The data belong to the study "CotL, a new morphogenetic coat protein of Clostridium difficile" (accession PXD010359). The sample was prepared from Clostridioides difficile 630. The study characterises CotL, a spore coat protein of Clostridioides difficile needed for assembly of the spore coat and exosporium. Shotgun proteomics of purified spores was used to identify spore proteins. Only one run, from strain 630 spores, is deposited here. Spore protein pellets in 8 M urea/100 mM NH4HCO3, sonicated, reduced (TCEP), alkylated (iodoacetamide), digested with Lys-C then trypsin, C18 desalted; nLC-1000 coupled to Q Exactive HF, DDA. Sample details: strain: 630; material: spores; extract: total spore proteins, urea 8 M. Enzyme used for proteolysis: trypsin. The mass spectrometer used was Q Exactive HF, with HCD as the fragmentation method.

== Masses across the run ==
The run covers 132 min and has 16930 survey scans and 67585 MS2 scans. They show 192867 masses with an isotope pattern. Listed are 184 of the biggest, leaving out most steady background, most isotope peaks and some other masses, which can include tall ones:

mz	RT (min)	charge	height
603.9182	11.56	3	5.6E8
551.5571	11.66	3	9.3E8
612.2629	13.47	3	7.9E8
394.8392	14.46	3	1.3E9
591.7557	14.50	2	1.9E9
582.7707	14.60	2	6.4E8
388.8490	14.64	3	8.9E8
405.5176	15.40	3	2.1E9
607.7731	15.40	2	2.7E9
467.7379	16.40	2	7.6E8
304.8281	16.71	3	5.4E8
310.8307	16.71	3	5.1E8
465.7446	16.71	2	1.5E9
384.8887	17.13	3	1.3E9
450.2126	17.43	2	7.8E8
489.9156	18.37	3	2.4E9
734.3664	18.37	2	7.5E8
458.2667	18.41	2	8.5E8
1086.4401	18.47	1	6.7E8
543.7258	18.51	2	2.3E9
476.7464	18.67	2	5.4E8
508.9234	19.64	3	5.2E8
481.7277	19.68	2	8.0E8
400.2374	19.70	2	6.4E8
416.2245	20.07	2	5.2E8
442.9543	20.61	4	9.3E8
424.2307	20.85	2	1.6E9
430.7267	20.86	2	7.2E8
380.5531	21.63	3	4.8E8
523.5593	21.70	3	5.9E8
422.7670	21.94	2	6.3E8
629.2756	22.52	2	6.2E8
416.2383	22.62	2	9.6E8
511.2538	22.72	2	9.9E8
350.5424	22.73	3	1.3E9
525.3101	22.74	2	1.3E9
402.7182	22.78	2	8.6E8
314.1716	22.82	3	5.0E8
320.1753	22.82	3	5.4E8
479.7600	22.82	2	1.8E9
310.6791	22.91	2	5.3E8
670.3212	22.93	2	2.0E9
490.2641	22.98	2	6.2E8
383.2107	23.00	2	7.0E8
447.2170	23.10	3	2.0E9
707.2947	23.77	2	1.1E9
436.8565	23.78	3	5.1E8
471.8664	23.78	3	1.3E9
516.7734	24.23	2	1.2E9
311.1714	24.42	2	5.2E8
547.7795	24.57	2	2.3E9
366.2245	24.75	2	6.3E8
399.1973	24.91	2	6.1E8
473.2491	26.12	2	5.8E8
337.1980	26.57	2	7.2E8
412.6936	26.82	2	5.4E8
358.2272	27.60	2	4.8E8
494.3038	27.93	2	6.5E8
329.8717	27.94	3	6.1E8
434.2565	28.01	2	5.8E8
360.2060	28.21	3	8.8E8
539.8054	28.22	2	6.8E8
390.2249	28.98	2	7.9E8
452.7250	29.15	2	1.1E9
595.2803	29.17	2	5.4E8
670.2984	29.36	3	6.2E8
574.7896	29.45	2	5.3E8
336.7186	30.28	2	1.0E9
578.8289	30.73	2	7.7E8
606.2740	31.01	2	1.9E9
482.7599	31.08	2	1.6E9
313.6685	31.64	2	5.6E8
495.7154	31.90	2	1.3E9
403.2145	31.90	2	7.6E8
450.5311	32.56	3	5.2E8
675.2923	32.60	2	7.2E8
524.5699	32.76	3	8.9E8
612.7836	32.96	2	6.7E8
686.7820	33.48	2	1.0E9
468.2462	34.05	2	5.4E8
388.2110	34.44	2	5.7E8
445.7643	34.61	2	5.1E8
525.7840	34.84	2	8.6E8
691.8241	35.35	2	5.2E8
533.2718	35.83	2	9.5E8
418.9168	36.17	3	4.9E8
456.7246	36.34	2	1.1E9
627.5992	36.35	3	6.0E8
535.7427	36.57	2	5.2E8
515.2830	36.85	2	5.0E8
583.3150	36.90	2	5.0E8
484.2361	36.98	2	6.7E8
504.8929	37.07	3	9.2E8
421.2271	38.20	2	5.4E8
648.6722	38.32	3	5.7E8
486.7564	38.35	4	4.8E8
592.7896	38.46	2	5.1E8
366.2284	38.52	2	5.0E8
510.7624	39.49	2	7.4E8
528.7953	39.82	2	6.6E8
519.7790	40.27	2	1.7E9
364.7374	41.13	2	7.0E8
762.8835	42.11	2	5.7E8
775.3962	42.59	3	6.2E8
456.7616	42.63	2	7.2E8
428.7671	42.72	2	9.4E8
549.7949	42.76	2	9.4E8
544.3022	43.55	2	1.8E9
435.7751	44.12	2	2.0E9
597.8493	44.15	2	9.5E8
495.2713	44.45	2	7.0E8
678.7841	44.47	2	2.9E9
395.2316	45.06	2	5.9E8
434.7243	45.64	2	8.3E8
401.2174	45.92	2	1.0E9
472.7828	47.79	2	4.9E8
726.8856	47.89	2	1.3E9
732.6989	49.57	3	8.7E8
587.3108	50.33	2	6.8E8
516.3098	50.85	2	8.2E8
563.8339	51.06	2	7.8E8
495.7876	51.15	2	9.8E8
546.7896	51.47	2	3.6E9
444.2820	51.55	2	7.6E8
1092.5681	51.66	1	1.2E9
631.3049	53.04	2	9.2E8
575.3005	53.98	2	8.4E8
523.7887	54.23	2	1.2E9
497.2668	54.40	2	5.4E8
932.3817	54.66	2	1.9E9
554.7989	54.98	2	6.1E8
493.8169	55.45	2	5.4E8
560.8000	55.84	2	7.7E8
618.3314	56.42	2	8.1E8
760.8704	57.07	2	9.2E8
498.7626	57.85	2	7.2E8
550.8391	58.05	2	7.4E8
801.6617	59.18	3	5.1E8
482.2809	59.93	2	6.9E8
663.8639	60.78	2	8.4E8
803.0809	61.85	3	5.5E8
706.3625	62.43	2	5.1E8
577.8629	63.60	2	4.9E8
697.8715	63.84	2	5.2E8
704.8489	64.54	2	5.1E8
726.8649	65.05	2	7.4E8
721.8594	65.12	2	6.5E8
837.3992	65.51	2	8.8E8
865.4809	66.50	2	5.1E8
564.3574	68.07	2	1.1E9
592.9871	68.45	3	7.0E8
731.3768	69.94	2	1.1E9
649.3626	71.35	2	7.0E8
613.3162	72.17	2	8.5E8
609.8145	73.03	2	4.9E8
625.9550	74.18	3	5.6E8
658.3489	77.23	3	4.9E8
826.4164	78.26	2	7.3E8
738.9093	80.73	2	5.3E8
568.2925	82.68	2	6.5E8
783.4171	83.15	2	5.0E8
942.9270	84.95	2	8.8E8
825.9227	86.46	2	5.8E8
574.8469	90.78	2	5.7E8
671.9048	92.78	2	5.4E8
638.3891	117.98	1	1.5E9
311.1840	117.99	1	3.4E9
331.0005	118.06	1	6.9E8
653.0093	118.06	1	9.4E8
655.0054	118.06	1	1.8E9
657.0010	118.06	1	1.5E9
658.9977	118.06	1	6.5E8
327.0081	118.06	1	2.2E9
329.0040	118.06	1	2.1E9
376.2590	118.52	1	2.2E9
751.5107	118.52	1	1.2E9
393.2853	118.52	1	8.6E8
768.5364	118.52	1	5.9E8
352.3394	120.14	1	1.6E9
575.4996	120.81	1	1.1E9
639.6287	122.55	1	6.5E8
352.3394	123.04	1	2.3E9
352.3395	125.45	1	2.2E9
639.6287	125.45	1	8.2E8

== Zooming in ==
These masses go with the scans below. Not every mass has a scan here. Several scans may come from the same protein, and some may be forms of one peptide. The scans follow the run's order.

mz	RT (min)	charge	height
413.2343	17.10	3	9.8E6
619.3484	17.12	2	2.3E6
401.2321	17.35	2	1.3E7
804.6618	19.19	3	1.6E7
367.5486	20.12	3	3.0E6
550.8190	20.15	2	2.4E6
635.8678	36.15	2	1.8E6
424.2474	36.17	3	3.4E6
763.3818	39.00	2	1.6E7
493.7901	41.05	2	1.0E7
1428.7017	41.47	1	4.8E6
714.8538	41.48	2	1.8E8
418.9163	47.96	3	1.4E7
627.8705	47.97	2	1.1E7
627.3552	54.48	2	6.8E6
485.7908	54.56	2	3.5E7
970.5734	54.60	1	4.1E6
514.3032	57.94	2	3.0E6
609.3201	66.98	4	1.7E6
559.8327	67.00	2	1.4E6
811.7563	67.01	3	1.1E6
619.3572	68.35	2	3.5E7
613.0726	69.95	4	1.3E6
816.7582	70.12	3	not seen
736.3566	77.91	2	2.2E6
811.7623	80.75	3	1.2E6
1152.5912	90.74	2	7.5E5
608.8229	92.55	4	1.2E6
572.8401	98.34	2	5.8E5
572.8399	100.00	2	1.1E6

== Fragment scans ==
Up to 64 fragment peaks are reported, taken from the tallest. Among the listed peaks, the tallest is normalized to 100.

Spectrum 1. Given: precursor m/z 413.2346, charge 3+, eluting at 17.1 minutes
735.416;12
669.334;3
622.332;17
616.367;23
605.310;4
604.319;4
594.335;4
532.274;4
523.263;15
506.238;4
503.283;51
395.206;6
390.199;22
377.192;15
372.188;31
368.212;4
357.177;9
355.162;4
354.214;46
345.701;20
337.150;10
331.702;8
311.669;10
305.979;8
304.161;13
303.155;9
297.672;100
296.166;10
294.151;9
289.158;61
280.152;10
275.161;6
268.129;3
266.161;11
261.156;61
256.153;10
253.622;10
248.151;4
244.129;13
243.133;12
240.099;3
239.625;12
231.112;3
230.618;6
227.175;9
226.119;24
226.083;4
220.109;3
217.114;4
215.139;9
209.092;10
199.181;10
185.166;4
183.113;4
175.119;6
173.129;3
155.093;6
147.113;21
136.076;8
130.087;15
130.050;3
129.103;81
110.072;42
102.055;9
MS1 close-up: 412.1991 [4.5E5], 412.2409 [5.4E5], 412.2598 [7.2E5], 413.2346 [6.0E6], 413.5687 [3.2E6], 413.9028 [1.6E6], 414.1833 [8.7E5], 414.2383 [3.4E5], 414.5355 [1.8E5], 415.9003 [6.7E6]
Fragment ions:
m/z 147.113: y1
m/z 261.156: y2
m/z 390.199: y3
m/z 503.283: y4
m/z 616.367: y5
m/z 266.161: b2
m/z 395.206: b3
m/z 523.263: b4
m/z 622.332: b5
m/z 311.669: b5++
m/z 735.416: b6
m/z 368.212: b6++
m/z 129.103: y1-H2O
m/z 130.087: y1-NH3
m/z 244.129: y2-NH3
m/z 372.188: y3-H2O
m/z 248.151: b2-H2O
m/z 377.192: b3-H2O
m/z 506.238: b4-NH3
m/z 253.622: b4-NH3++
m/z 604.319: b5-H2O
m/z 605.310: b5-NH3
m/z 303.155: b5-NH3++
m/z 594.335: a5
m/z 199.181: int(II-CO)
m/z 215.139: int(IE-CO)
m/z 227.175: int(II)
m/z 243.133: int(IE)
m/z 357.177: int(EQV)
m/z 102.055: Imm-E
m/z 110.072: Imm-H
Likeliest peptide: HKEQVIIENK (confidence 0.99)
From: Aldehyde-alcohol dehydrogenase (adhE_1, A0AB74Q8D4)

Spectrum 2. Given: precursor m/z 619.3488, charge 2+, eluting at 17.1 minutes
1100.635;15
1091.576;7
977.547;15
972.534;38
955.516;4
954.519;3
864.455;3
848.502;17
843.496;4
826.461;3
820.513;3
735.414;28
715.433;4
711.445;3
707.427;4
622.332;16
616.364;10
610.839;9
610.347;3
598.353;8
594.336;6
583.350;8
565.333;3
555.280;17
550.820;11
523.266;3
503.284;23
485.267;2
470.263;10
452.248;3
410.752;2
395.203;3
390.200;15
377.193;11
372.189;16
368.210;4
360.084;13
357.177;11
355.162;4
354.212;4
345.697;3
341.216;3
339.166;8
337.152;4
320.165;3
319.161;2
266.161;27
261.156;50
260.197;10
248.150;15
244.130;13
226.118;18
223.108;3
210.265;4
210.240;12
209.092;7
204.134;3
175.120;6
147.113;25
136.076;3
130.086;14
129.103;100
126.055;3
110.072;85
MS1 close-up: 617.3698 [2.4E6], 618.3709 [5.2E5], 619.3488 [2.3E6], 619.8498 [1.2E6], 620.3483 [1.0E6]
The same neutral mass as scan 1, at another charge and at about the same time. Shared peaks include that scan's b5, b6, b6++, y1, y2, y3, y4 and y5.
Fragment ions:
m/z 147.113: y1
m/z 261.156: y2
m/z 390.200: y3
m/z 503.284: y4
m/z 616.364: y5
m/z 715.433: y6
m/z 843.496: y7
m/z 972.534: y8
m/z 1100.635: y9
m/z 550.820: y9++
m/z 266.161: b2
m/z 395.203: b3
m/z 523.266: b4
m/z 622.332: b5
m/z 735.414: b6
m/z 368.210: b6++
m/z 848.502: b7
m/z 977.547: b8
m/z 1091.576: b9
m/z 129.103: y1-H2O
m/z 130.086: y1-NH3
m/z 244.130: y2-NH3
m/z 372.189: y3-H2O
m/z 485.267: y4-H2O
m/z 598.353: y5-H2O
m/z 826.461: y7-NH3
m/z 954.519: y8-H2O
m/z 955.516: y8-NH3
m/z 248.150: b2-H2O
m/z 377.193: b3-H2O
m/z 594.336: a5
m/z 610.347: precursor-H2O++
m/z 610.839: precursor-NH3++
m/z 339.166: int(EQV-H2O)
m/z 357.177: int(EQV)
m/z 470.263: int(EQVI)
m/z 110.072: Imm-H
Likeliest peptide: HKEQVIIENK (confidence 0.99)
From: Aldehyde-alcohol dehydrogenase (adhE_1, A0AB74Q8D4)

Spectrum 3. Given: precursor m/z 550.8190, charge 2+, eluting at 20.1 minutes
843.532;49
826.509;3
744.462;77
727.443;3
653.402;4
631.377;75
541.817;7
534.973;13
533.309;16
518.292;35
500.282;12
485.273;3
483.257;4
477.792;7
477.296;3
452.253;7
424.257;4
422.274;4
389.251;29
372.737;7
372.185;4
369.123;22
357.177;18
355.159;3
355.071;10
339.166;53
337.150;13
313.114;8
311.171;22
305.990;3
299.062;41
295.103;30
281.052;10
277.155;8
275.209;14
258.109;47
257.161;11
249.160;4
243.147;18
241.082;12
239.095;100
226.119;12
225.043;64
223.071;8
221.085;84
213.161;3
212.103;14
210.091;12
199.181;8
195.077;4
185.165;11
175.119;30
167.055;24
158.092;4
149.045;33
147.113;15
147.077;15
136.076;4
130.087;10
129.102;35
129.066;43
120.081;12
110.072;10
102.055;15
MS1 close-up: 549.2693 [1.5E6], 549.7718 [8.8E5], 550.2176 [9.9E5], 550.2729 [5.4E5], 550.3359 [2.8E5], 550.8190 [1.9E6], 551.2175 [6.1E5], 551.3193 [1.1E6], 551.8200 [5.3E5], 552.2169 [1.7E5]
Fragment ions:
m/z 147.113: y1
m/z 275.209: y2
m/z 389.251: y3
m/z 518.292: y4
m/z 631.377: y5
m/z 744.462: y6
m/z 372.737: y6++
m/z 843.532: y7
m/z 258.109: b2
m/z 357.177: b3
m/z 129.102: y1-H2O
m/z 130.087: y1-NH3
m/z 500.282: y4-H2O
m/z 727.443: y6-NH3
m/z 826.509: y7-NH3
m/z 477.296: y8-H2O++
m/z 241.082: b2-NH3
m/z 339.166: b3-H2O
m/z 452.253: b4-H2O
m/z 102.055: a1
m/z 541.817: precursor-H2O++
m/z 372.185: int(ENK)
m/z 485.273: int(IENK)
Likeliest peptide: EQVIIENKK (confidence 0.99)
From: Aldehyde-alcohol dehydrogenase (adhE_1, A0AB74Q8D4)

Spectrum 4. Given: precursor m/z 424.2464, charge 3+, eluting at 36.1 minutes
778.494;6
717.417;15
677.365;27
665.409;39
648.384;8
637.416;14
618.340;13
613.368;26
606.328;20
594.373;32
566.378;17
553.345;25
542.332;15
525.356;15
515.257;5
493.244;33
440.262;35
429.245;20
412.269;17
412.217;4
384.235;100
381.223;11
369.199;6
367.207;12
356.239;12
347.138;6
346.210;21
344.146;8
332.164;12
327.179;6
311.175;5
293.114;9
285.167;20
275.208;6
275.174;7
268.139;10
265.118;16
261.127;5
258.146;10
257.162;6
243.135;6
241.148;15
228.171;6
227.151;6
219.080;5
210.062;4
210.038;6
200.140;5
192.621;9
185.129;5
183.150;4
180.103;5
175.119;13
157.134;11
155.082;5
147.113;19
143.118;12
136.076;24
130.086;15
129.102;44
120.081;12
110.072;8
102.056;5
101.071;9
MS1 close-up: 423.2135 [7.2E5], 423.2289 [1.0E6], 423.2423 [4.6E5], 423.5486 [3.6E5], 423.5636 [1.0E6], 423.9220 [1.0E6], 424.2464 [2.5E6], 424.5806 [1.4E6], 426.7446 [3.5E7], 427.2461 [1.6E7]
Fragment ions:
m/z 147.113: y1
m/z 275.174: y2
m/z 346.210: y3
m/z 493.244: y4
m/z 606.328: y5
m/z 677.365: y6
m/z 285.167: b2
m/z 384.235: b3
m/z 192.621: b3++
m/z 241.148: b4++
m/z 594.373: b5
m/z 665.409: b6
m/z 778.494: b7
m/z 129.102: y1-H2O
m/z 130.086: y1-NH3
m/z 257.162: y2-H2O
m/z 258.146: y2-NH3
m/z 429.245: y4-CH4SO
m/z 542.332: y5-CH4SO
m/z 613.368: y6-CH4SO
m/z 268.139: b2-NH3
m/z 367.207: b3-NH3
m/z 648.384: b6-NH3
m/z 101.071: a1
m/z 356.239: a3
m/z 566.378: a5
m/z 637.416: a6
m/z 157.134: int(LA-CO)
m/z 185.129: int(LA)
m/z 219.080: int(M[+15.9949]A)
m/z 261.127: int(IM[+15.9949])
m/z 332.164: int(AIM[+15.9949])
m/z 347.138: int(M[+15.9949]AQ)
Likeliest peptide: QRVPLAIM[+15.9949]AQK (confidence 0.99)
From: Aldehyde-alcohol dehydrogenase (adhE_1, A0AB74Q8D4)

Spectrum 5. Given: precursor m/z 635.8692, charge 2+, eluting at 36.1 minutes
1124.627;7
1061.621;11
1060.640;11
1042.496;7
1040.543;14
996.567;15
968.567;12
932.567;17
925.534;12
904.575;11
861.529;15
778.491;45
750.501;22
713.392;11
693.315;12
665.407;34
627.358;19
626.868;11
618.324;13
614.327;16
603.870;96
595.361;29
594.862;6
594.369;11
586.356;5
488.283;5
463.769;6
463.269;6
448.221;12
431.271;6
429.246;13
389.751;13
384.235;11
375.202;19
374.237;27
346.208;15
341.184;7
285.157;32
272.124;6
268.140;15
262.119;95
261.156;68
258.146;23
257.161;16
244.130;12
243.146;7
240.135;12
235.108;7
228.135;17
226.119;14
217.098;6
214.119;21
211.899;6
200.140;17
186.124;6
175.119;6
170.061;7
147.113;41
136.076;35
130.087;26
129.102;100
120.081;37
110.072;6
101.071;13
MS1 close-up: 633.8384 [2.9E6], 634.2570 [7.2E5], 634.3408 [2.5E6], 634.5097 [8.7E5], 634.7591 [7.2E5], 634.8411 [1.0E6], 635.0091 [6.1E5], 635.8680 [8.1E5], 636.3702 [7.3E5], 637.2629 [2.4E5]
The same neutral mass as scan 4, in a different charge state and at about the same time. The peaks in common include that scan's b3, b5, b6, b7, y1 and y3.
Fragment ions:
m/z 147.113: y1
m/z 346.208: y3
m/z 384.235: b3
m/z 594.369: b5
m/z 665.407: b6
m/z 778.491: b7
m/z 389.751: b7++
m/z 925.534: b8
m/z 463.269: b8++
m/z 996.567: b9
m/z 1124.627: b10
m/z 129.102: y1-H2O
m/z 130.087: y1-NH3
m/z 257.161: y2-H2O
m/z 258.146: y2-NH3
m/z 429.246: y4-CH4SO
m/z 268.140: b2-NH3
m/z 861.529: b8-CH4SO
m/z 932.567: b9-CH4SO
m/z 101.071: a1
m/z 750.501: a7
m/z 968.567: a9
m/z 603.870: precursor-CH4SO++
m/z 626.868: precursor-H2O++
m/z 627.358: precursor-NH3++
m/z 463.769: b8++ iso1
Likeliest peptide: QRVPLAIM[+15.9949]AQK (confidence 0.99)
From: Aldehyde-alcohol dehydrogenase (adhE_1, A0AB74Q8D4)

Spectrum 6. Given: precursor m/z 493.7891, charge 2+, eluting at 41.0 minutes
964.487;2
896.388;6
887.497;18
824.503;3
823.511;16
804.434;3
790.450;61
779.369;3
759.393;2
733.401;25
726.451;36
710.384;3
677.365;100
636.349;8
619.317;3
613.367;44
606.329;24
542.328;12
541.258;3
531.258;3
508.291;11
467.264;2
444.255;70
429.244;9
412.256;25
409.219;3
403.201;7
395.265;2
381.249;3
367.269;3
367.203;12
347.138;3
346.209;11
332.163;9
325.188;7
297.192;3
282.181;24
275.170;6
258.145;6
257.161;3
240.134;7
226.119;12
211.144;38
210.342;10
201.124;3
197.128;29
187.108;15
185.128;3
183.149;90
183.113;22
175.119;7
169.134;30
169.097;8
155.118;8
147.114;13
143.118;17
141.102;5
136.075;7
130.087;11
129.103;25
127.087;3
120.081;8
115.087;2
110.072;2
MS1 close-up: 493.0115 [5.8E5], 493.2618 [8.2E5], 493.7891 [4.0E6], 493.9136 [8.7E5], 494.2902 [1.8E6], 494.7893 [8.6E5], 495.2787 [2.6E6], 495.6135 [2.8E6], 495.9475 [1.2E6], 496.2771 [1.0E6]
Compared with scan 4, the neutral mass is about 284.15 Da lighter. Recurring here: that scan's y1, y2, y3, y5 and y6. Moved by the same mass: scan 4's b6 to 381.249 (b4 here).
Fragment ions:
m/z 147.114: y1
m/z 275.170: y2
m/z 346.209: y3
m/z 606.329: y5
m/z 677.365: y6
m/z 790.450: y7
m/z 887.497: y8
m/z 444.255: y8++
m/z 197.128: b2
m/z 381.249: b4
m/z 129.103: y1-H2O
m/z 130.087: y1-NH3
m/z 257.161: y2-H2O
m/z 258.145: y2-NH3
m/z 429.244: y4-CH4SO
m/z 542.328: y5-CH4SO
m/z 613.367: y6-CH4SO
m/z 726.451: y7-CH4SO
m/z 412.256: y8-CH4SO++
m/z 169.134: a2
m/z 282.181: int(PLA)
m/z 332.163: int(AIM[+15.9949])
m/z 347.138: int(M[+15.9949]AQ)
m/z 395.265: int(PLAI)
m/z 403.201: int(AIM[+15.9949]A)
Likeliest peptide: VPLAIM[+15.9949]AQK (confidence 0.99)
From: Aldehyde-alcohol dehydrogenase (adhE_1, A0AB74Q8D4)

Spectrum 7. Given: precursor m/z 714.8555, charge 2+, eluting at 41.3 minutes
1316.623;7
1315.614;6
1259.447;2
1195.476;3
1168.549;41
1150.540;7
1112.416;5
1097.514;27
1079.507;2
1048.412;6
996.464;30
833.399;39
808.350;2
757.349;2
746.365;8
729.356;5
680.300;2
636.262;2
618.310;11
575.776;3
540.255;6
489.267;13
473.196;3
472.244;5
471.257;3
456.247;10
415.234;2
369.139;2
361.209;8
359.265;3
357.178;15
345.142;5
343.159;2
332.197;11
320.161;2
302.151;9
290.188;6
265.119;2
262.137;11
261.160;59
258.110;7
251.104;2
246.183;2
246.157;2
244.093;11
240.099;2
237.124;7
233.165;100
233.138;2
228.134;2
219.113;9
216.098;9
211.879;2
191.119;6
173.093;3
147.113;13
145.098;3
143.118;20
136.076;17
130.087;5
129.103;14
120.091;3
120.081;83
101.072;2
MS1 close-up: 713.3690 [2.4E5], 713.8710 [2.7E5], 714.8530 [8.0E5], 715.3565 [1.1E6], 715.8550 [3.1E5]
Fragment ions:
m/z 147.113: y1
m/z 262.137: y2
m/z 361.209: y3
m/z 489.267: y4
m/z 618.310: y5
m/z 746.365: y6
m/z 833.399: y7
m/z 996.464: y8
m/z 1097.514: y9
m/z 1168.549: y10
m/z 1315.614: y11
m/z 261.160: b2
m/z 332.197: b3
m/z 129.103: y1-H2O
m/z 130.087: y1-NH3
m/z 471.257: y4-H2O
m/z 472.244: y4-NH3
m/z 1079.507: y9-H2O
m/z 540.255: y9-H2O++
m/z 575.776: y10-H2O++
m/z 415.234: b4-H2O
m/z 1150.540: b10-NH3
m/z 233.165: a2
m/z 145.098: int(AT-CO)
m/z 173.093: int(AT)
m/z 191.119: int(FA-CO)
m/z 216.098: int(SQ)
m/z 219.113: int(FA)
m/z 228.134: int(QV)
m/z 237.124: int(TY-CO)
m/z 240.099: int(QE-H2O)
m/z 251.104: int(YS)
m/z 258.110: int(QE)
m/z 265.119: int(TY)
m/z 302.151: int(FAT-H2O)
m/z 320.161: int(FAT)
m/z 343.159: int(QVD)
m/z 345.142: int(SQE)
m/z 357.178: int(EQV)
m/z 473.196: int(SQEQ)
m/z 101.072: Imm-Q
m/z 120.081: Imm-F
m/z 136.076: Imm-Y
m/z 1316.623: y11 iso1
Likeliest peptide: IFATYSQEQVDK (confidence 0.99)
From: Aldehyde-alcohol dehydrogenase (adhE_1, A0AB74Q8D4)

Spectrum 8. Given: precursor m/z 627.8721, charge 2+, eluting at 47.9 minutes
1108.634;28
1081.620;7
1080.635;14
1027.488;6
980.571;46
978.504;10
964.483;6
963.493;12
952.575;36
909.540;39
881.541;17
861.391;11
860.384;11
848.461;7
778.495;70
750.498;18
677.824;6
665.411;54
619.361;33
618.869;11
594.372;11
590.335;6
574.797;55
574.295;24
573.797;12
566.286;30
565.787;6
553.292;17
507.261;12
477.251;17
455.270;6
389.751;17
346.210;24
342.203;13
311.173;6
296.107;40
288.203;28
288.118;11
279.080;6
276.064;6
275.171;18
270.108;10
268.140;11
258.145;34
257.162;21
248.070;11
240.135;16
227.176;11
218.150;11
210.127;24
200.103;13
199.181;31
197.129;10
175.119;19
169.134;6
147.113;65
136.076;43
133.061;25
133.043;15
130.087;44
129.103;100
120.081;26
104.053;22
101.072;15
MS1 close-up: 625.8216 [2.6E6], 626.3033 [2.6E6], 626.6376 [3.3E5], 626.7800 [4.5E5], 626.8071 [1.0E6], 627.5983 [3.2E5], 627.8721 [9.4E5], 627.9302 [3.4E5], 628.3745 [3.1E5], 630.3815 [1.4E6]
Compared with scan 4, this peptide measures about 15.99 Da lighter. Recurring here: that scan's b5, b6, b7, y1, y2 and y3. Moved by the same mass: that scan's y4 to 477.251, y5 to 590.335.
Fragment ions:
m/z 147.113: y1
m/z 275.171: y2
m/z 346.210: y3
m/z 477.251: y4
m/z 590.335: y5
m/z 594.372: b5
m/z 665.411: b6
m/z 778.495: b7
m/z 389.751: b7++
m/z 909.540: b8
m/z 455.270: b8++
m/z 980.571: b9
m/z 1108.634: b10
m/z 129.103: y1-H2O
m/z 130.087: y1-NH3
m/z 257.162: y2-H2O
m/z 258.145: y2-NH3
m/z 268.140: b2-NH3
m/z 101.072: a1
m/z 750.498: a7
m/z 881.541: a8
m/z 952.575: a9
m/z 1080.635: a10
m/z 618.869: precursor-H2O++
m/z 619.361: precursor-NH3++
m/z 169.134: int(VP-CO)
m/z 197.129: int(VP)
m/z 200.103: int(AQ)
m/z 104.053: Imm-M
Likeliest peptide: QRVPLAIMAQK (confidence 0.99)
From: Aldehyde-alcohol dehydrogenase (adhE_1, A0AB74Q8D4)

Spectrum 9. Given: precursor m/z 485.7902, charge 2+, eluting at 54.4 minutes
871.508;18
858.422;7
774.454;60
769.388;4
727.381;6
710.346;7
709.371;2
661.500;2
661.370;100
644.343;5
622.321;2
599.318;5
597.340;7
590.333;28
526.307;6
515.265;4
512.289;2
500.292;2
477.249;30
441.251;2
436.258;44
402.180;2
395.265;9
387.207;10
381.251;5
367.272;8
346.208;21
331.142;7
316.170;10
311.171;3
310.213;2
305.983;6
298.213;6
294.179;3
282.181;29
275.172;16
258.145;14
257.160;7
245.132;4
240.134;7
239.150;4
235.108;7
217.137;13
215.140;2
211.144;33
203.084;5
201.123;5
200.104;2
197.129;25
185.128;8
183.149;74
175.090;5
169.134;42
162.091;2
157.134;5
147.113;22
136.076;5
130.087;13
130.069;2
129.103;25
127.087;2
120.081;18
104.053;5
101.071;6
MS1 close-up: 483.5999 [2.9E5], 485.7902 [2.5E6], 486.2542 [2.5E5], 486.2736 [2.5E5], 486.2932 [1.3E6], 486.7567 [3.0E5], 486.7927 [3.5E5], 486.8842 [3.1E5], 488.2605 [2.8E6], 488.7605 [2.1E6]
Compared with scan 6, this peptide measures about 16.00 Da lighter. Shared peaks include scan 6's b2, b4, y1, y2 and y3. Shifted by that mass, divided by the ion's charge: that scan's y5 to 590.333, y6 to 661.370, y7 to 774.454, y8 to 871.508, y8++ to 436.258.
Fragment ions:
m/z 147.113: y1
m/z 275.172: y2
m/z 346.208: y3
m/z 477.249: y4
m/z 590.333: y5
m/z 661.370: y6
m/z 774.454: y7
m/z 871.508: y8
m/z 436.258: y8++
m/z 197.129: b2
m/z 310.213: b3
m/z 381.251: b4
m/z 129.103: y1-H2O
m/z 130.087: y1-NH3
m/z 257.160: y2-H2O
m/z 258.145: y2-NH3
m/z 644.343: y6-NH3
m/z 169.134: a2
m/z 157.134: int(LA-CO)
m/z 175.090: int(MA-CO)
m/z 183.149: int(PL-CO)
m/z 185.128: int(LA)
m/z 200.104: int(AQ)
m/z 203.084: int(MA)
m/z 211.144: int(PL)
m/z 217.137: int(IM-CO)
m/z 245.132: int(IM)
m/z 282.181: int(PLA)
m/z 298.213: int(LAI)
m/z 316.170: int(AIM)
m/z 331.142: int(MAQ)
m/z 387.207: int(AIMA)
m/z 395.265: int(PLAI)
m/z 526.307: int(PLAIM)
m/z 597.340: int(PLAIMA)
m/z 101.071: Imm-Q
m/z 104.053: Imm-M
Likeliest peptide: VPLAIMAQK (confidence 0.99)
From: Aldehyde-alcohol dehydrogenase (adhE_1, A0AB74Q8D4)

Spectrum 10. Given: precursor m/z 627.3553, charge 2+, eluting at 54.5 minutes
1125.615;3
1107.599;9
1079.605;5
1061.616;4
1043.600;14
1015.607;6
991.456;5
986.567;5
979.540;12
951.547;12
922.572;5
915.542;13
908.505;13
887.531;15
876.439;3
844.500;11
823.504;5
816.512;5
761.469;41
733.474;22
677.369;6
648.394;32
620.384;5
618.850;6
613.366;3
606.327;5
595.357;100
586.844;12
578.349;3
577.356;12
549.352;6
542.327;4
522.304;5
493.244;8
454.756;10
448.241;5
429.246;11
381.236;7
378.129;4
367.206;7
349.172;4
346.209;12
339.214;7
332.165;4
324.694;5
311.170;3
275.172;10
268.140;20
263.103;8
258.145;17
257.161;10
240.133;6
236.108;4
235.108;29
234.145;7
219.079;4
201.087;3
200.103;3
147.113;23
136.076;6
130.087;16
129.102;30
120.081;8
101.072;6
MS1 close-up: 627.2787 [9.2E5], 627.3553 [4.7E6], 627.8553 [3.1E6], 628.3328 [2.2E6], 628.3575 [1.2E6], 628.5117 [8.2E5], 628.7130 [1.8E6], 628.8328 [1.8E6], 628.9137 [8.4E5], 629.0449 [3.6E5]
Against scan 4, the neutral mass is about 17.02 Da lighter. The peaks in common include scan 4's y1, y2, y3, y4, y5 and y6. Moved by the same mass: that scan's b2 to 268.140, b3 to 367.206, b5 to 577.356, b6 to 648.394, b7 to 761.469.
Fragment ions:
m/z 147.113: y1
m/z 275.172: y2
m/z 346.209: y3
m/z 493.244: y4
m/z 606.327: y5
m/z 677.369: y6
m/z 986.567: y9
m/z 268.140: b2
m/z 367.206: b3
m/z 577.356: b5
m/z 648.394: b6
m/z 324.694: b6++
m/z 761.469: b7
m/z 381.236: b7++
m/z 908.505: b8
m/z 454.756: b8++
m/z 979.540: b9
m/z 1107.599: b10
m/z 129.102: y1-H2O
m/z 130.087: y1-NH3
m/z 257.161: y2-H2O
m/z 258.145: y2-NH3
m/z 429.246: y4-CH4SO
m/z 542.327: y5-CH4SO
m/z 613.366: y6-CH4SO
m/z 823.504: y8-CH4SO
m/z 922.572: y9-CH4SO
m/z 844.500: b8-CH4SO
m/z 915.542: b9-CH4SO
m/z 1043.600: b10-CH4SO
m/z 339.214: a3
m/z 549.352: a5
m/z 620.384: a6
m/z 733.474: a7
m/z 951.547: a9
m/z 1079.605: a10
m/z 595.357: precursor-CH4SO++
m/z 618.850: precursor-NH3++
m/z 332.165: int(AIM[+15.9949])
m/z 101.072: Imm-Q
Likeliest peptide: [-17.0265]-QRVPLAIM[+15.9949]AQK (confidence 0.99)
From: Aldehyde-alcohol dehydrogenase (adhE_1, A0AB74Q8D4)

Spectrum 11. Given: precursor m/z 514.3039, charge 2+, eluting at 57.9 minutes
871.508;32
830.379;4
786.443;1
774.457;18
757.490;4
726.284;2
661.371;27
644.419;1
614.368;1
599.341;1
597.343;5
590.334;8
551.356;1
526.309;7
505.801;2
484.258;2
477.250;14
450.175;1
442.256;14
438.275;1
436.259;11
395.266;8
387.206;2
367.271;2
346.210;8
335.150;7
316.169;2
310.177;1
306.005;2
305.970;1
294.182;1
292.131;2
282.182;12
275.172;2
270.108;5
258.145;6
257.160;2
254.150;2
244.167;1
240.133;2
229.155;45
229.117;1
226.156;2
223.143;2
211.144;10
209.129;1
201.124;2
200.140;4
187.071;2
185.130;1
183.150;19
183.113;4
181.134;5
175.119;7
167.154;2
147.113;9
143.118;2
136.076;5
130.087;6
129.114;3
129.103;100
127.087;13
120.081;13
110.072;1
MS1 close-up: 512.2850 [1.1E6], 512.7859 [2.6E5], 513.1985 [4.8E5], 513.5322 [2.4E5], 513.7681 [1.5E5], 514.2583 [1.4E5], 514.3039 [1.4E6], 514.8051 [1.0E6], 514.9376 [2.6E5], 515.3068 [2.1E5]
Against scan 9, this peptide measures about 57.03 Da heavier. The peaks in common include that scan's y2, y3, y4, y5, y6, y7, y8 and y8++. Shifted by that mass: scan 9's b2 to 254.150, b4 to 438.275.
Fragment ions:
m/z 147.113: y1
m/z 275.172: y2
m/z 346.210: y3
m/z 477.250: y4
m/z 590.334: y5
m/z 661.371: y6
m/z 774.457: y7
m/z 871.508: y8
m/z 436.259: y8++
m/z 254.150: b2
m/z 438.275: b4
m/z 551.356: b5
m/z 130.087: y1-NH3
m/z 257.160: y2-H2O
m/z 258.145: y2-NH3
m/z 129.103: a1
m/z 226.156: a2
m/z 183.150: int(PL-CO)
m/z 185.130: int(LA)
m/z 211.144: int(PL)
m/z 282.182: int(PLA)
m/z 316.169: int(AIM)
m/z 387.206: int(AIMA)
m/z 395.266: int(PLAI)
m/z 526.309: int(PLAIM)
m/z 597.343: int(PLAIMA)
Likeliest peptide: [+57.0215]-VPLAIMAQK (confidence 0.90)
From: Aldehyde-alcohol dehydrogenase (adhE_1, A0AB74Q8D4)

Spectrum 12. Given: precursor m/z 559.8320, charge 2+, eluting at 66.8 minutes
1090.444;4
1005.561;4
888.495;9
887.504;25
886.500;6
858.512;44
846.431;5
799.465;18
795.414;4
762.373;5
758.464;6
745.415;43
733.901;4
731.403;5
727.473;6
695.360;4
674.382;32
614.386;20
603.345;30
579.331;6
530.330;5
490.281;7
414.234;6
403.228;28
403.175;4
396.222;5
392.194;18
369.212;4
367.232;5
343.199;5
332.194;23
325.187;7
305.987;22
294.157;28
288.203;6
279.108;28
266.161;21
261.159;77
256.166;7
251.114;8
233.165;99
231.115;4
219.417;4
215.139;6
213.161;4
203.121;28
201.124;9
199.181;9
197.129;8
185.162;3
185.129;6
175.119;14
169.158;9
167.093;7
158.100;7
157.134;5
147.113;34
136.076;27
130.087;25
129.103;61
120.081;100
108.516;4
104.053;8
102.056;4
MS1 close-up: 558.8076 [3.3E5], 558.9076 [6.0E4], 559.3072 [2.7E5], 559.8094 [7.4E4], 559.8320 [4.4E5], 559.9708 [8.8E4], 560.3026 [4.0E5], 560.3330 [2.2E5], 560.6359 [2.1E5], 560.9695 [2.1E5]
Fragment ions:
m/z 147.113: y1
m/z 332.194: y3
m/z 403.228: y4
m/z 674.382: y7
m/z 745.415: y8
m/z 1005.561: y10
m/z 261.159: b2
m/z 603.345: b6
m/z 858.512: b9
m/z 129.103: y1-H2O
m/z 130.087: y1-NH3
m/z 233.165: a2
m/z 157.134: int(LA-CO)
m/z 185.129: int(LA)
m/z 201.124: int(SL)
m/z 256.166: int(LAA)
m/z 343.199: int(LAAS)
m/z 120.081: Imm-F
Likeliest peptide: IFLAASLAANK (confidence 0.99)
From: Aldehyde-alcohol dehydrogenase (adhE_1, A0AB74Q8D4)

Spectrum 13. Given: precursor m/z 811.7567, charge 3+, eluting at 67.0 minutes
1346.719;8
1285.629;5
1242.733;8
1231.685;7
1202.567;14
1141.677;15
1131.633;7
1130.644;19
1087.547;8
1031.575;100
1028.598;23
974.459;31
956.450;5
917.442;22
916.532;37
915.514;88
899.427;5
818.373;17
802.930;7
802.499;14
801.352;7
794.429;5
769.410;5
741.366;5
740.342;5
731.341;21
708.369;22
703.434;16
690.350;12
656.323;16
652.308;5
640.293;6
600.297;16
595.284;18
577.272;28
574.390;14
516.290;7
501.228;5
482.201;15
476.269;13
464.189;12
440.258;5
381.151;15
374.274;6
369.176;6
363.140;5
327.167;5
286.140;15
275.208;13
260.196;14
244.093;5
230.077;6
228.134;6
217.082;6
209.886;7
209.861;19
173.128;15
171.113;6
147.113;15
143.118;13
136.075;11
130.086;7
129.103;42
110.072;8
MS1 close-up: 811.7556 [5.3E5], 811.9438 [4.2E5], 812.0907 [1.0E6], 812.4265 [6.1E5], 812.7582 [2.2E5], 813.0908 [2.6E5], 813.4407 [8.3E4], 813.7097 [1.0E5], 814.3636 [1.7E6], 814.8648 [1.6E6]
Fragment ions:
m/z 147.113: y1
m/z 275.208: y2
m/z 374.274: y3
m/z 574.390: y5
m/z 703.434: y6
m/z 802.499: y7
m/z 916.532: y8
m/z 1031.575: y9
m/z 516.290: y9++
m/z 1130.644: y10
m/z 1231.685: y11
m/z 1346.719: y12
m/z 501.228: b4
m/z 600.297: b5
m/z 731.341: b6
m/z 818.373: b7
m/z 917.442: b8
m/z 974.459: b9
m/z 1087.547: b10
m/z 1202.567: b11
m/z 652.308: b12++
m/z 129.103: y1-H2O
m/z 130.086: y1-NH3
m/z 801.352: b7-NH3
m/z 899.427: b8-H2O
m/z 956.450: b9-H2O
m/z 1285.629: b12-H2O
m/z 143.118: int(GL-CO)
m/z 171.113: int(GL)
m/z 217.082: int(DT)
m/z 230.077: int(N[+0.9840]N)
m/z 244.093: int(EN)
m/z 286.140: int(GLD)
Likeliest peptide: KENEVMSVGLDTVN[+0.9840]NVESLVKK (confidence 0.75); or KENEVMSVGLDTVNN[+0.9840]VESLVKK (confidence 0.25)
From: Aldehyde-alcohol dehydrogenase (adhE_1, A0AB74Q8D4)

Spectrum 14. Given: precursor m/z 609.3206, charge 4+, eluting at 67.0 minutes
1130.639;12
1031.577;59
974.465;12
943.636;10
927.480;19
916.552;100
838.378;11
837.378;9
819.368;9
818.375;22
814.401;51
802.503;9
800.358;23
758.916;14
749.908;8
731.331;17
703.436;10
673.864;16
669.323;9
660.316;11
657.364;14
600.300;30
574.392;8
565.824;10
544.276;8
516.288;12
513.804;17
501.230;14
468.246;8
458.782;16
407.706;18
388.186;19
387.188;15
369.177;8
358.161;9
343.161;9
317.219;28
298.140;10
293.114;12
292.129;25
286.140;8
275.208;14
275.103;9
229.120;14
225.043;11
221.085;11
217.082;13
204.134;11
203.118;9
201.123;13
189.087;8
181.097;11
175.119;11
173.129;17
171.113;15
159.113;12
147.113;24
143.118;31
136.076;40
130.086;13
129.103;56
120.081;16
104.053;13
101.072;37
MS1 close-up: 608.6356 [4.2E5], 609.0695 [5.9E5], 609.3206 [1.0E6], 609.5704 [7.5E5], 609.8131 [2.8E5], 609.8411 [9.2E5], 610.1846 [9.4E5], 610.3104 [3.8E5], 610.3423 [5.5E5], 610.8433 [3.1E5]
Fragment ions:
m/z 147.113: y1
m/z 275.208: y2
m/z 574.392: y5
m/z 703.436: y6
m/z 802.503: y7
m/z 916.552: y8
m/z 458.782: y8++
m/z 1031.577: y9
m/z 516.288: y9++
m/z 1130.639: y10
m/z 565.824: y10++
m/z 673.864: y12++
m/z 758.916: y14++
m/z 501.230: b4
m/z 600.300: b5
m/z 731.331: b6
m/z 818.375: b7
m/z 974.465: b9
m/z 544.276: b10++
m/z 129.103: y1-H2O
m/z 130.086: y1-NH3
m/z 749.908: y14-H2O++
m/z 800.358: b7-H2O
m/z 143.118: int(GL-CO)
m/z 171.113: int(GL)
m/z 173.129: int(TV-CO)
m/z 189.087: int(DT-CO)
m/z 201.123: int(TV)
m/z 217.082: int(DT)
m/z 229.120: int(EV)
m/z 286.140: int(GLD)
m/z 343.161: int(NEV)
m/z 387.188: int(GLDT)
m/z 104.053: Imm-M
Likeliest peptide: KENEVMSVGLDTVN[+0.9840]NVESLVKK with an M+1 precursor (confidence 0.85); or something unlisted (confidence 0.15)
From: Aldehyde-alcohol dehydrogenase (adhE_1, A0AB74Q8D4)

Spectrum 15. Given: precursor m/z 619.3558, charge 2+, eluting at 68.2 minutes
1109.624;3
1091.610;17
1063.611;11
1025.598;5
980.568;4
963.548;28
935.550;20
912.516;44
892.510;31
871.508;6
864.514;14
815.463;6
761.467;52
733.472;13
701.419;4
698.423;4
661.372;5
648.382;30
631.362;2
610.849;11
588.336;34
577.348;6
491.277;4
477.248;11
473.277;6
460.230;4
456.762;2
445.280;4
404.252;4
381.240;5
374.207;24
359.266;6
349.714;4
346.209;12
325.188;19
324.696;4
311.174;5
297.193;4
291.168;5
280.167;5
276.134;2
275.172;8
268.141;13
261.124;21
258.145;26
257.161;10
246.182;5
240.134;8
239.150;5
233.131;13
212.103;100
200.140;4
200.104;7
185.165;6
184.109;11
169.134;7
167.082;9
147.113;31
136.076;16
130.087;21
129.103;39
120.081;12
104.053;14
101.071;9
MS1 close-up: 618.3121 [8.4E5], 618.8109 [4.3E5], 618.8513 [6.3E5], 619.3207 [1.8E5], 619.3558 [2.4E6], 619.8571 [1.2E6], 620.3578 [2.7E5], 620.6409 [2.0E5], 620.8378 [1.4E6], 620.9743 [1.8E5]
Against scan 10, the neutral mass is about 16.00 Da lighter. Shared peaks include scan 10's b5, b6, b6++, b7, b7++, y1, y2 and y3. Moved by the same mass: scan 10's b8 to 892.510, b9 to 963.548, b10 to 1091.610, y4 to 477.248, y6 to 661.372.
Fragment ions:
m/z 147.113: y1
m/z 275.172: y2
m/z 346.209: y3
m/z 477.248: y4
m/z 661.372: y6
m/z 871.508: y8
m/z 268.141: b2
m/z 577.348: b5
m/z 648.382: b6
m/z 324.696: b6++
m/z 761.467: b7
m/z 381.240: b7++
m/z 892.510: b8
m/z 963.548: b9
m/z 1091.610: b10
m/z 129.103: y1-H2O
m/z 130.087: y1-NH3
m/z 257.161: y2-H2O
m/z 258.145: y2-NH3
m/z 631.362: b6-NH3
m/z 733.472: a7
m/z 864.514: a8
m/z 935.550: a9
m/z 1063.611: a10
m/z 610.849: precursor-NH3++
m/z 101.071: Imm-Q
m/z 104.053: Imm-M
Likeliest peptide: [-17.0265]-QRVPLAIMAQK (confidence 0.99)
From: Aldehyde-alcohol dehydrogenase (adhE_1, A0AB74Q8D4)

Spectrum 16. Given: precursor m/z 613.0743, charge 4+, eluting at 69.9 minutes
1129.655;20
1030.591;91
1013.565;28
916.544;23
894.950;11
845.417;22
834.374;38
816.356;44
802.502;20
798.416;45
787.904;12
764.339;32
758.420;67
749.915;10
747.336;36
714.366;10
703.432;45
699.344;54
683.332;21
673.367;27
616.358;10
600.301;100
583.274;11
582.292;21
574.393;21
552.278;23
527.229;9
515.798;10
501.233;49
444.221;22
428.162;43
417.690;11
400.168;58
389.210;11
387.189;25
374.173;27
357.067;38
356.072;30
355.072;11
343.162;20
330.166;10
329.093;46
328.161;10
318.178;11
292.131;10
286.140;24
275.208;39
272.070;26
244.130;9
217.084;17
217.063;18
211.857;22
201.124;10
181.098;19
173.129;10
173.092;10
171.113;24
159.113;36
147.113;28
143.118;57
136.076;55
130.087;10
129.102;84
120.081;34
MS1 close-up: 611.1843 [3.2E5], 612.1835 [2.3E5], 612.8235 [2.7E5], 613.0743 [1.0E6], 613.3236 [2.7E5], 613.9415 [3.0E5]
Fragment ions:
m/z 147.113: y1
m/z 275.208: y2
m/z 574.393: y5
m/z 703.432: y6
m/z 802.502: y7
m/z 916.544: y8
m/z 1030.591: y9
m/z 515.798: y9++
m/z 1129.655: y10
m/z 673.367: y12++
m/z 758.420: y14++
m/z 501.233: b4
m/z 600.301: b5
m/z 747.336: b6
m/z 374.173: b6++
m/z 834.374: b7
m/z 417.690: b7++
m/z 552.278: b10++
m/z 129.102: y1-H2O
m/z 130.087: y1-NH3
m/z 1013.565: y9-NH3
m/z 749.915: y14-NH3++
m/z 582.292: b5-H2O
m/z 583.274: b5-NH3
m/z 683.332: b6-CH4SO
m/z 816.356: b7-H2O
m/z 143.118: int(GL-CO)
m/z 171.113: int(GL)
m/z 173.129: int(TV-CO)
m/z 201.124: int(TV)
m/z 217.084: int(DT)
m/z 244.130: int(SVG)
m/z 286.140: int(GLD)
m/z 328.161: int(VNN)
m/z 330.166: int(LDT)
m/z 343.162: int(NEV)
m/z 387.189: int(GLDT)
Likeliest peptide: KENEVM[+15.9949]SVGLDTVNNVESLVKK with an M+1 precursor (confidence 0.99)
From: Aldehyde-alcohol dehydrogenase (adhE_1, A0AB74Q8D4)

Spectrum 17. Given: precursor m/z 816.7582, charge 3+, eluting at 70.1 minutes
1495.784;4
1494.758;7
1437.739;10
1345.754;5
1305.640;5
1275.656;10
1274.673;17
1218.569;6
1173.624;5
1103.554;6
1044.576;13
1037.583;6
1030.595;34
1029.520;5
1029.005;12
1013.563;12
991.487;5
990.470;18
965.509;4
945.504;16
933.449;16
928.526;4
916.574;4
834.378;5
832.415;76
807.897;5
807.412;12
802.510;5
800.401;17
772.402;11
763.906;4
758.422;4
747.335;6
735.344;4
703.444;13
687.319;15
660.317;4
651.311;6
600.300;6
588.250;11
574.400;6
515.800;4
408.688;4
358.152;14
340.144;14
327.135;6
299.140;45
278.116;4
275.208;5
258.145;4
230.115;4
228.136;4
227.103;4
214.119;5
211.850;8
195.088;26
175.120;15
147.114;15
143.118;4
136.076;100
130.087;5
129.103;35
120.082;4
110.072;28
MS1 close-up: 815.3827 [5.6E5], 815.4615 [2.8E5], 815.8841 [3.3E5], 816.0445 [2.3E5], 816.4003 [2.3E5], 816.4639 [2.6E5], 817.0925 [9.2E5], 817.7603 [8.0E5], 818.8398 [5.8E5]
Fragment ions:
m/z 147.114: y1
m/z 275.208: y2
m/z 574.400: y5
m/z 703.444: y6
m/z 802.510: y7
m/z 1030.595: y9
m/z 515.800: y9++
m/z 1345.754: y12
m/z 758.422: y14++
m/z 258.145: b2
m/z 600.300: b5
m/z 747.335: b6
m/z 834.378: b7
m/z 933.449: b8
m/z 990.470: b9
m/z 1103.554: b10
m/z 1218.569: b11
m/z 660.317: b12++
m/z 129.103: y1-H2O
m/z 130.087: y1-NH3
m/z 1013.563: y9-NH3
m/z 965.509: y18-H2O++
m/z 408.688: b7-H2O++
m/z 651.311: b12-H2O++
m/z 1029.005: b19-H2O++
Likeliest peptide: KENEVM[+15.9949]SVGLDTVNNVESLVKK (confidence 0.99)
From: Aldehyde-alcohol dehydrogenase (adhE_1, A0AB74Q8D4)

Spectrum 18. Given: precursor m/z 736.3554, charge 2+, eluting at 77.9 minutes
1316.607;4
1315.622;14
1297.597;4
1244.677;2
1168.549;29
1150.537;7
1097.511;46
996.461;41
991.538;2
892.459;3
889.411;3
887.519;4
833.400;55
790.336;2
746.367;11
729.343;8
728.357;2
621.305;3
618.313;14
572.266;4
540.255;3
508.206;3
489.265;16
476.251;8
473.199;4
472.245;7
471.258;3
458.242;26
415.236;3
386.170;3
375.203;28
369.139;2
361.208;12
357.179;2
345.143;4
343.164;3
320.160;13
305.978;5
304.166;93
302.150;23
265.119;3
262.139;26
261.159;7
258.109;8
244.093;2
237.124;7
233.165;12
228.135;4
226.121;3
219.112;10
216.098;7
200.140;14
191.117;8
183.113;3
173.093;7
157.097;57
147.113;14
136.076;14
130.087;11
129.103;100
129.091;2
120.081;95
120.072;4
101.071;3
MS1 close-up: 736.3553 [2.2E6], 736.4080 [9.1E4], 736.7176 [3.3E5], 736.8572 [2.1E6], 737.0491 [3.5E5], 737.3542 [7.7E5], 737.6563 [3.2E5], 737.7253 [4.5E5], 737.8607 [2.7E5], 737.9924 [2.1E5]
Against scan 7, this peptide measures about 43.00 Da heavier. The peaks in common include that scan's y4, y5, y6, y7, y8, y9, y10 and y11. Shifted by that mass: scan 7's b2 to 304.166, b3 to 375.203.
Fragment ions:
m/z 147.113: y1
m/z 262.139: y2
m/z 361.208: y3
m/z 489.265: y4
m/z 618.313: y5
m/z 746.367: y6
m/z 833.400: y7
m/z 996.461: y8
m/z 1097.511: y9
m/z 1168.549: y10
m/z 1315.622: y11
m/z 157.097: b1
m/z 304.166: b2
m/z 375.203: b3
m/z 476.251: b4
m/z 130.087: y1-NH3
m/z 471.258: y4-H2O
m/z 472.245: y4-NH3
m/z 728.357: y6-H2O
m/z 729.343: y6-NH3
m/z 540.255: y9-H2O++
m/z 1150.537: y10-H2O
m/z 1297.597: y11-H2O
m/z 458.242: b4-H2O
m/z 621.305: b5-H2O
m/z 129.103: a1
m/z 173.093: int(AT)
m/z 191.117: int(FA-CO)
m/z 200.140: int(QV-CO)
m/z 216.098: int(SQ)
m/z 219.112: int(FA)
m/z 228.135: int(QV)
m/z 237.124: int(TY-CO)
m/z 258.109: int(QE)
m/z 265.119: int(TY)
m/z 302.150: int(FAT-H2O)
m/z 320.160: int(FAT)
m/z 343.164: int(QVD)
m/z 345.143: int(SQE)
m/z 357.179: int(EQV)
m/z 386.170: int(QEQ)
m/z 473.199: int(SQEQ)
m/z 508.206: int(YSQE)
m/z 101.071: Imm-Q
m/z 120.081: Imm-F
m/z 136.076: Imm-Y
Likeliest peptide: [+43.0058]-IFATYSQEQVDK (confidence 0.90)
From: Aldehyde-alcohol dehydrogenase (adhE_1, A0AB74Q8D4)

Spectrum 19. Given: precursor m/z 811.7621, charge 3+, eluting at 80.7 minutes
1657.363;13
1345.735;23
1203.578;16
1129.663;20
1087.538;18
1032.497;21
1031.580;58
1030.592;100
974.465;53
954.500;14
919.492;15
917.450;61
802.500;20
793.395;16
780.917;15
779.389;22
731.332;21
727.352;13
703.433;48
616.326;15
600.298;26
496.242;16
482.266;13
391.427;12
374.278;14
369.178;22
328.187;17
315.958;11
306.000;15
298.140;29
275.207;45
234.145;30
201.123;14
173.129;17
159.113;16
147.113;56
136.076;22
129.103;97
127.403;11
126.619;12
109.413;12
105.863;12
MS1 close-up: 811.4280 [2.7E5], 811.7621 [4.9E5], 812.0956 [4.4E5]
Fragment ions:
m/z 147.113: y1
m/z 275.207: y2
m/z 374.278: y3
m/z 703.433: y6
m/z 802.500: y7
m/z 1030.592: y9
m/z 1129.663: y10
m/z 1345.735: y12
m/z 600.298: b5
m/z 731.332: b6
m/z 917.450: b8
m/z 974.465: b9
m/z 1087.538: b10
m/z 129.103: y1-H2O
m/z 173.129: int(TV-CO)
m/z 201.123: int(TV)
Likeliest peptide: KENEVMSVGLDTVNNVESLVKK with an M+1 precursor (confidence 0.99)
From: Aldehyde-alcohol dehydrogenase (adhE_1, A0AB74Q8D4)

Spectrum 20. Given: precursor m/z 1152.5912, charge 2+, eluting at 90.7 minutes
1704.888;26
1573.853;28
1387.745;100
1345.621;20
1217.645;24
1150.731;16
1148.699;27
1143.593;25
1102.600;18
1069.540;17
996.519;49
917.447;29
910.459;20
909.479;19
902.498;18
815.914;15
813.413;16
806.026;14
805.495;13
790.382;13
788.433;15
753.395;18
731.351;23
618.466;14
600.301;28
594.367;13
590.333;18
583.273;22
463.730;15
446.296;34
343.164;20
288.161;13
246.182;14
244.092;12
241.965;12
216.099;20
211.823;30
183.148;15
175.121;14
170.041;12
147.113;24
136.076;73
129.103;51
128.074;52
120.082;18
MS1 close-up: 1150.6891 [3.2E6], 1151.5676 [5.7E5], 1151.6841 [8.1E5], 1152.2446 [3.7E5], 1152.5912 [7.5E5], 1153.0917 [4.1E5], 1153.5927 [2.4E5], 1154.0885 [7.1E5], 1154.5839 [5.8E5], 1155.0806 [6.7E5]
Fragment ions:
m/z 147.113: y1
m/z 246.182: y2
m/z 446.296: y4
m/z 902.498: y8
m/z 1102.600: y10
m/z 1217.645: y11
m/z 1387.745: y13
m/z 1573.853: y15
m/z 1704.888: y16
m/z 600.301: b5
m/z 731.351: b6
m/z 917.447: b8
m/z 129.103: y1-H2O
m/z 583.273: b5-NH3
m/z 1069.540: b10-H2O
m/z 1143.593: precursor-H2O++
m/z 343.164: int(NEV)
Likeliest peptide: KENEVMSVGLDTVNNVESLVK (confidence 0.90)
From: Aldehyde-alcohol dehydrogenase (adhE_1, A0AB74Q8D4)

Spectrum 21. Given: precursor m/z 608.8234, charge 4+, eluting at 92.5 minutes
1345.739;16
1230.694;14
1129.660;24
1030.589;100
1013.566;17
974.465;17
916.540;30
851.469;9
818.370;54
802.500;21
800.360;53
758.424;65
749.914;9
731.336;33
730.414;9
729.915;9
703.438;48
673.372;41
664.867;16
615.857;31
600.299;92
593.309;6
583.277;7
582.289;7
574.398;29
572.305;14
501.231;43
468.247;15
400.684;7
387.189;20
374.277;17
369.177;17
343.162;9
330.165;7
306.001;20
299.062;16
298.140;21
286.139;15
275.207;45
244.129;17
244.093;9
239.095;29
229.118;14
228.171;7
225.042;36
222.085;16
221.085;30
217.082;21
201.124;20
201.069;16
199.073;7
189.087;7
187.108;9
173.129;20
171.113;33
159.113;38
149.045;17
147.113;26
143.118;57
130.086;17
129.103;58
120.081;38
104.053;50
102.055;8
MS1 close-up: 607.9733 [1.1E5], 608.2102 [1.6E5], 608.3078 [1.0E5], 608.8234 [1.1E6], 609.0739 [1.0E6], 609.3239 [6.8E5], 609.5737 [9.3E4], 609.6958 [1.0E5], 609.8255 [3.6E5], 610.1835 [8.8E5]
Against scan 17, this peptide measures about 15.99 Da lighter. Recurring here: that scan's y1, y2, y5, y6, y7, y9, y12 and y14++. Shifted by that mass: that scan's b6 to 731.336, b9 to 974.465.
Fragment ions:
m/z 147.113: y1
m/z 275.207: y2
m/z 374.277: y3
m/z 574.398: y5
m/z 703.438: y6
m/z 802.500: y7
m/z 916.540: y8
m/z 1030.589: y9
m/z 1129.660: y10
m/z 1230.694: y11
m/z 615.857: y11++
m/z 1345.739: y12
m/z 673.372: y12++
m/z 729.915: y13++
m/z 758.424: y14++
m/z 851.469: y16++
m/z 501.231: b4
m/z 600.299: b5
m/z 731.336: b6
m/z 818.370: b7
m/z 974.465: b9
m/z 129.103: y1-H2O
m/z 130.086: y1-NH3
m/z 1013.566: y9-NH3
m/z 664.867: y12-NH3++
m/z 749.914: y14-NH3++
m/z 582.289: b5-H2O
m/z 583.277: b5-NH3
m/z 800.360: b7-H2O
m/z 400.684: b7-H2O++
m/z 572.305: a5
m/z 143.118: int(GL-CO)
m/z 159.113: int(SV-CO)
m/z 171.113: int(GL)
m/z 173.129: int(TV-CO)
m/z 187.108: int(SV)
m/z 189.087: int(DT-CO)
m/z 199.073: int(DT-H2O)
m/z 201.124: int(TV)
m/z 217.082: int(DT)
m/z 228.171: int(VK)
m/z 229.118: int(EV)
m/z 244.093: int(EN)
m/z 244.129: int(SVG)
m/z 286.139: int(GLD)
m/z 330.165: int(LDT)
m/z 343.162: int(NEV)
m/z 387.189: int(GLDT)
m/z 102.055: Imm-E
m/z 104.053: Imm-M
m/z 730.414: y13++ iso1
Likeliest peptide: KENEVMSVGLDTVNNVESLVKK (confidence 0.99)
From: Aldehyde-alcohol dehydrogenase (adhE_1, A0AB74Q8D4)

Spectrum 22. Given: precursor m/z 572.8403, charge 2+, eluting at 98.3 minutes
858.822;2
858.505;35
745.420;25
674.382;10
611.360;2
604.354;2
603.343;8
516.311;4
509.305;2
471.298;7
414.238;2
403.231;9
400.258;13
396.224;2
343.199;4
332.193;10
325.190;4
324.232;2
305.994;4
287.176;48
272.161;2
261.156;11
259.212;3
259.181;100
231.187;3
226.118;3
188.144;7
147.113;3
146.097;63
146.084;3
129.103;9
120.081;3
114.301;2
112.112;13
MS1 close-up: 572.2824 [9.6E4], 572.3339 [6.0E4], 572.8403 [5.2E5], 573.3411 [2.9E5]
Compared with scan 12, the neutral mass is about 26.02 Da heavier. Shared peaks include that scan's y1, y3, y4, y7 and y8. Shifted by that mass: that scan's b2 to 287.176.
Fragment ions:
m/z 147.113: y1
m/z 261.156: y2
m/z 332.193: y3
m/z 403.231: y4
m/z 516.311: y5
m/z 603.343: y6
m/z 674.382: y7
m/z 745.420: y8
m/z 858.505: y9
m/z 287.176: b2
m/z 400.258: b3
m/z 471.298: b4
m/z 129.103: y1-H2O
m/z 611.360: b6-H2O
m/z 112.112: a1
m/z 259.181: a2
m/z 272.161: int(ASL)
m/z 343.199: int(LAAS)
m/z 120.081: Imm-F
Likeliest peptide: [+26.0157]-IFLAASLAANK (confidence 0.85); or something unlisted (confidence 0.15)
From: Aldehyde-alcohol dehydrogenase (adhE_1, A0AB74Q8D4)

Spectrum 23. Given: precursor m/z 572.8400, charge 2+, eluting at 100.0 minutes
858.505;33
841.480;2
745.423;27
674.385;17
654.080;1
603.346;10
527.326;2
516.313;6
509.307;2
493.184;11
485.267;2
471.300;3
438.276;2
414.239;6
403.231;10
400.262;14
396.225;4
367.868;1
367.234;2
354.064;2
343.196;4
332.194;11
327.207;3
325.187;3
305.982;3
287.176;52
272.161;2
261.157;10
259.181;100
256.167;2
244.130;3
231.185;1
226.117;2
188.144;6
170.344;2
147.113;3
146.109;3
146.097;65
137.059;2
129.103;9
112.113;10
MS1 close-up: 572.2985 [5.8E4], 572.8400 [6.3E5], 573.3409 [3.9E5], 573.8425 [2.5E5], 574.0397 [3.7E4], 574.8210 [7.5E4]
The same precursor as scan 22, but 2 min later. Recurring here: that scan's y2, y3, y4, y5, y6, y7, y8 and y9.
Fragment ions:
m/z 147.113: y1
m/z 261.157: y2
m/z 332.194: y3
m/z 403.231: y4
m/z 516.313: y5
m/z 603.346: y6
m/z 674.385: y7
m/z 745.423: y8
m/z 858.505: y9
m/z 287.176: b2
m/z 400.262: b3
m/z 471.300: b4
m/z 129.103: y1-H2O
m/z 244.130: y2-NH3
m/z 841.480: y9-NH3
m/z 112.113: a1
m/z 259.181: a2
m/z 256.167: int(LAA)
m/z 272.161: int(ASL)
m/z 343.196: int(LAAS)
Likeliest peptide: [+26.0157]-IFLAASLAANK (confidence 0.85); or something unlisted (confidence 0.15)
From: Aldehyde-alcohol dehydrogenase (adhE_1, A0AB74Q8D4)

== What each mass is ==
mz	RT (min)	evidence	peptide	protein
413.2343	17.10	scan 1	HKEQVIIENK	Aldehyde-alcohol dehydrogenase (A0AB74Q8D4)
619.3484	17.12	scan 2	HKEQVIIENK	Aldehyde-alcohol dehydrogenase (A0AB74Q8D4)
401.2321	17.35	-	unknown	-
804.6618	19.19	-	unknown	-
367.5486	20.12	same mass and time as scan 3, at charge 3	EQVIIENKK	Aldehyde-alcohol dehydrogenase (A0AB74Q8D4)
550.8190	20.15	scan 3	EQVIIENKK	Aldehyde-alcohol dehydrogenase (A0AB74Q8D4)
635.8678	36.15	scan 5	QRVPLAIM[+15.9949]AQK	Aldehyde-alcohol dehydrogenase (A0AB74Q8D4)
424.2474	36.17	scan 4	QRVPLAIM[+15.9949]AQK	Aldehyde-alcohol dehydrogenase (A0AB74Q8D4)
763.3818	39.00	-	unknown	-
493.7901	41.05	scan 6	VPLAIM[+15.9949]AQK	Aldehyde-alcohol dehydrogenase (A0AB74Q8D4)
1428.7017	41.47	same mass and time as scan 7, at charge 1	IFATYSQEQVDK	Aldehyde-alcohol dehydrogenase (A0AB74Q8D4)
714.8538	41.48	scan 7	IFATYSQEQVDK	Aldehyde-alcohol dehydrogenase (A0AB74Q8D4)
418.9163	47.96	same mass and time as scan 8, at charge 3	QRVPLAIMAQK	Aldehyde-alcohol dehydrogenase (A0AB74Q8D4)
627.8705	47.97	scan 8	QRVPLAIMAQK	Aldehyde-alcohol dehydrogenase (A0AB74Q8D4)
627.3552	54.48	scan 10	[-17.0265]-QRVPLAIM[+15.9949]AQK	Aldehyde-alcohol dehydrogenase (A0AB74Q8D4)
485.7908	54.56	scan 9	VPLAIMAQK	Aldehyde-alcohol dehydrogenase (A0AB74Q8D4)
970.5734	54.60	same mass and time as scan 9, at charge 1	VPLAIMAQK	Aldehyde-alcohol dehydrogenase (A0AB74Q8D4)
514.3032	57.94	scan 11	[+57.0215]-VPLAIMAQK	Aldehyde-alcohol dehydrogenase (A0AB74Q8D4)
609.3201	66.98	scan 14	KENEVMSVGLDTVN[+0.9840]NVESLVKK with an M+1 precursor	Aldehyde-alcohol dehydrogenase (A0AB74Q8D4)
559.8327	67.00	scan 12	IFLAASLAANK	Aldehyde-alcohol dehydrogenase (A0AB74Q8D4)
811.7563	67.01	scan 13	KENEVMSVGLDTVN[+0.9840]NVESLVKK (site uncertain)	Aldehyde-alcohol dehydrogenase (A0AB74Q8D4)
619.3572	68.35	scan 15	[-17.0265]-QRVPLAIMAQK	Aldehyde-alcohol dehydrogenase (A0AB74Q8D4)
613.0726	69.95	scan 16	KENEVM[+15.9949]SVGLDTVNNVESLVKK with an M+1 precursor	Aldehyde-alcohol dehydrogenase (A0AB74Q8D4)
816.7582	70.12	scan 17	KENEVM[+15.9949]SVGLDTVNNVESLVKK	Aldehyde-alcohol dehydrogenase (A0AB74Q8D4)
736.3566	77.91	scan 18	[+43.0058]-IFATYSQEQVDK	Aldehyde-alcohol dehydrogenase (A0AB74Q8D4)
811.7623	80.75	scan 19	KENEVMSVGLDTVNNVESLVKK with an M+1 precursor	Aldehyde-alcohol dehydrogenase (A0AB74Q8D4)
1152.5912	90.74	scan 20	KENEVMSVGLDTVNNVESLVK	Aldehyde-alcohol dehydrogenase (A0AB74Q8D4)
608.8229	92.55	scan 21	KENEVMSVGLDTVNNVESLVKK	Aldehyde-alcohol dehydrogenase (A0AB74Q8D4)
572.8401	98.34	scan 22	[+26.0157]-IFLAASLAANK	Aldehyde-alcohol dehydrogenase (A0AB74Q8D4)
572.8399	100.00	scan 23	[+26.0157]-IFLAASLAANK	Aldehyde-alcohol dehydrogenase (A0AB74Q8D4)

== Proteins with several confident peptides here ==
- Scans 1, 2, 3, 4, 5, 6, 7, 8, 9, 10, 11, 12, 13, 14, 15, 16, 17, 18, 19, 20, 21, 22 and 23: 8 peptides of Aldehyde-alcohol dehydrogenase (adhE_1, A0AB74Q8D4). These scans cover residues 3-34 and 44-77 of its 884 residues.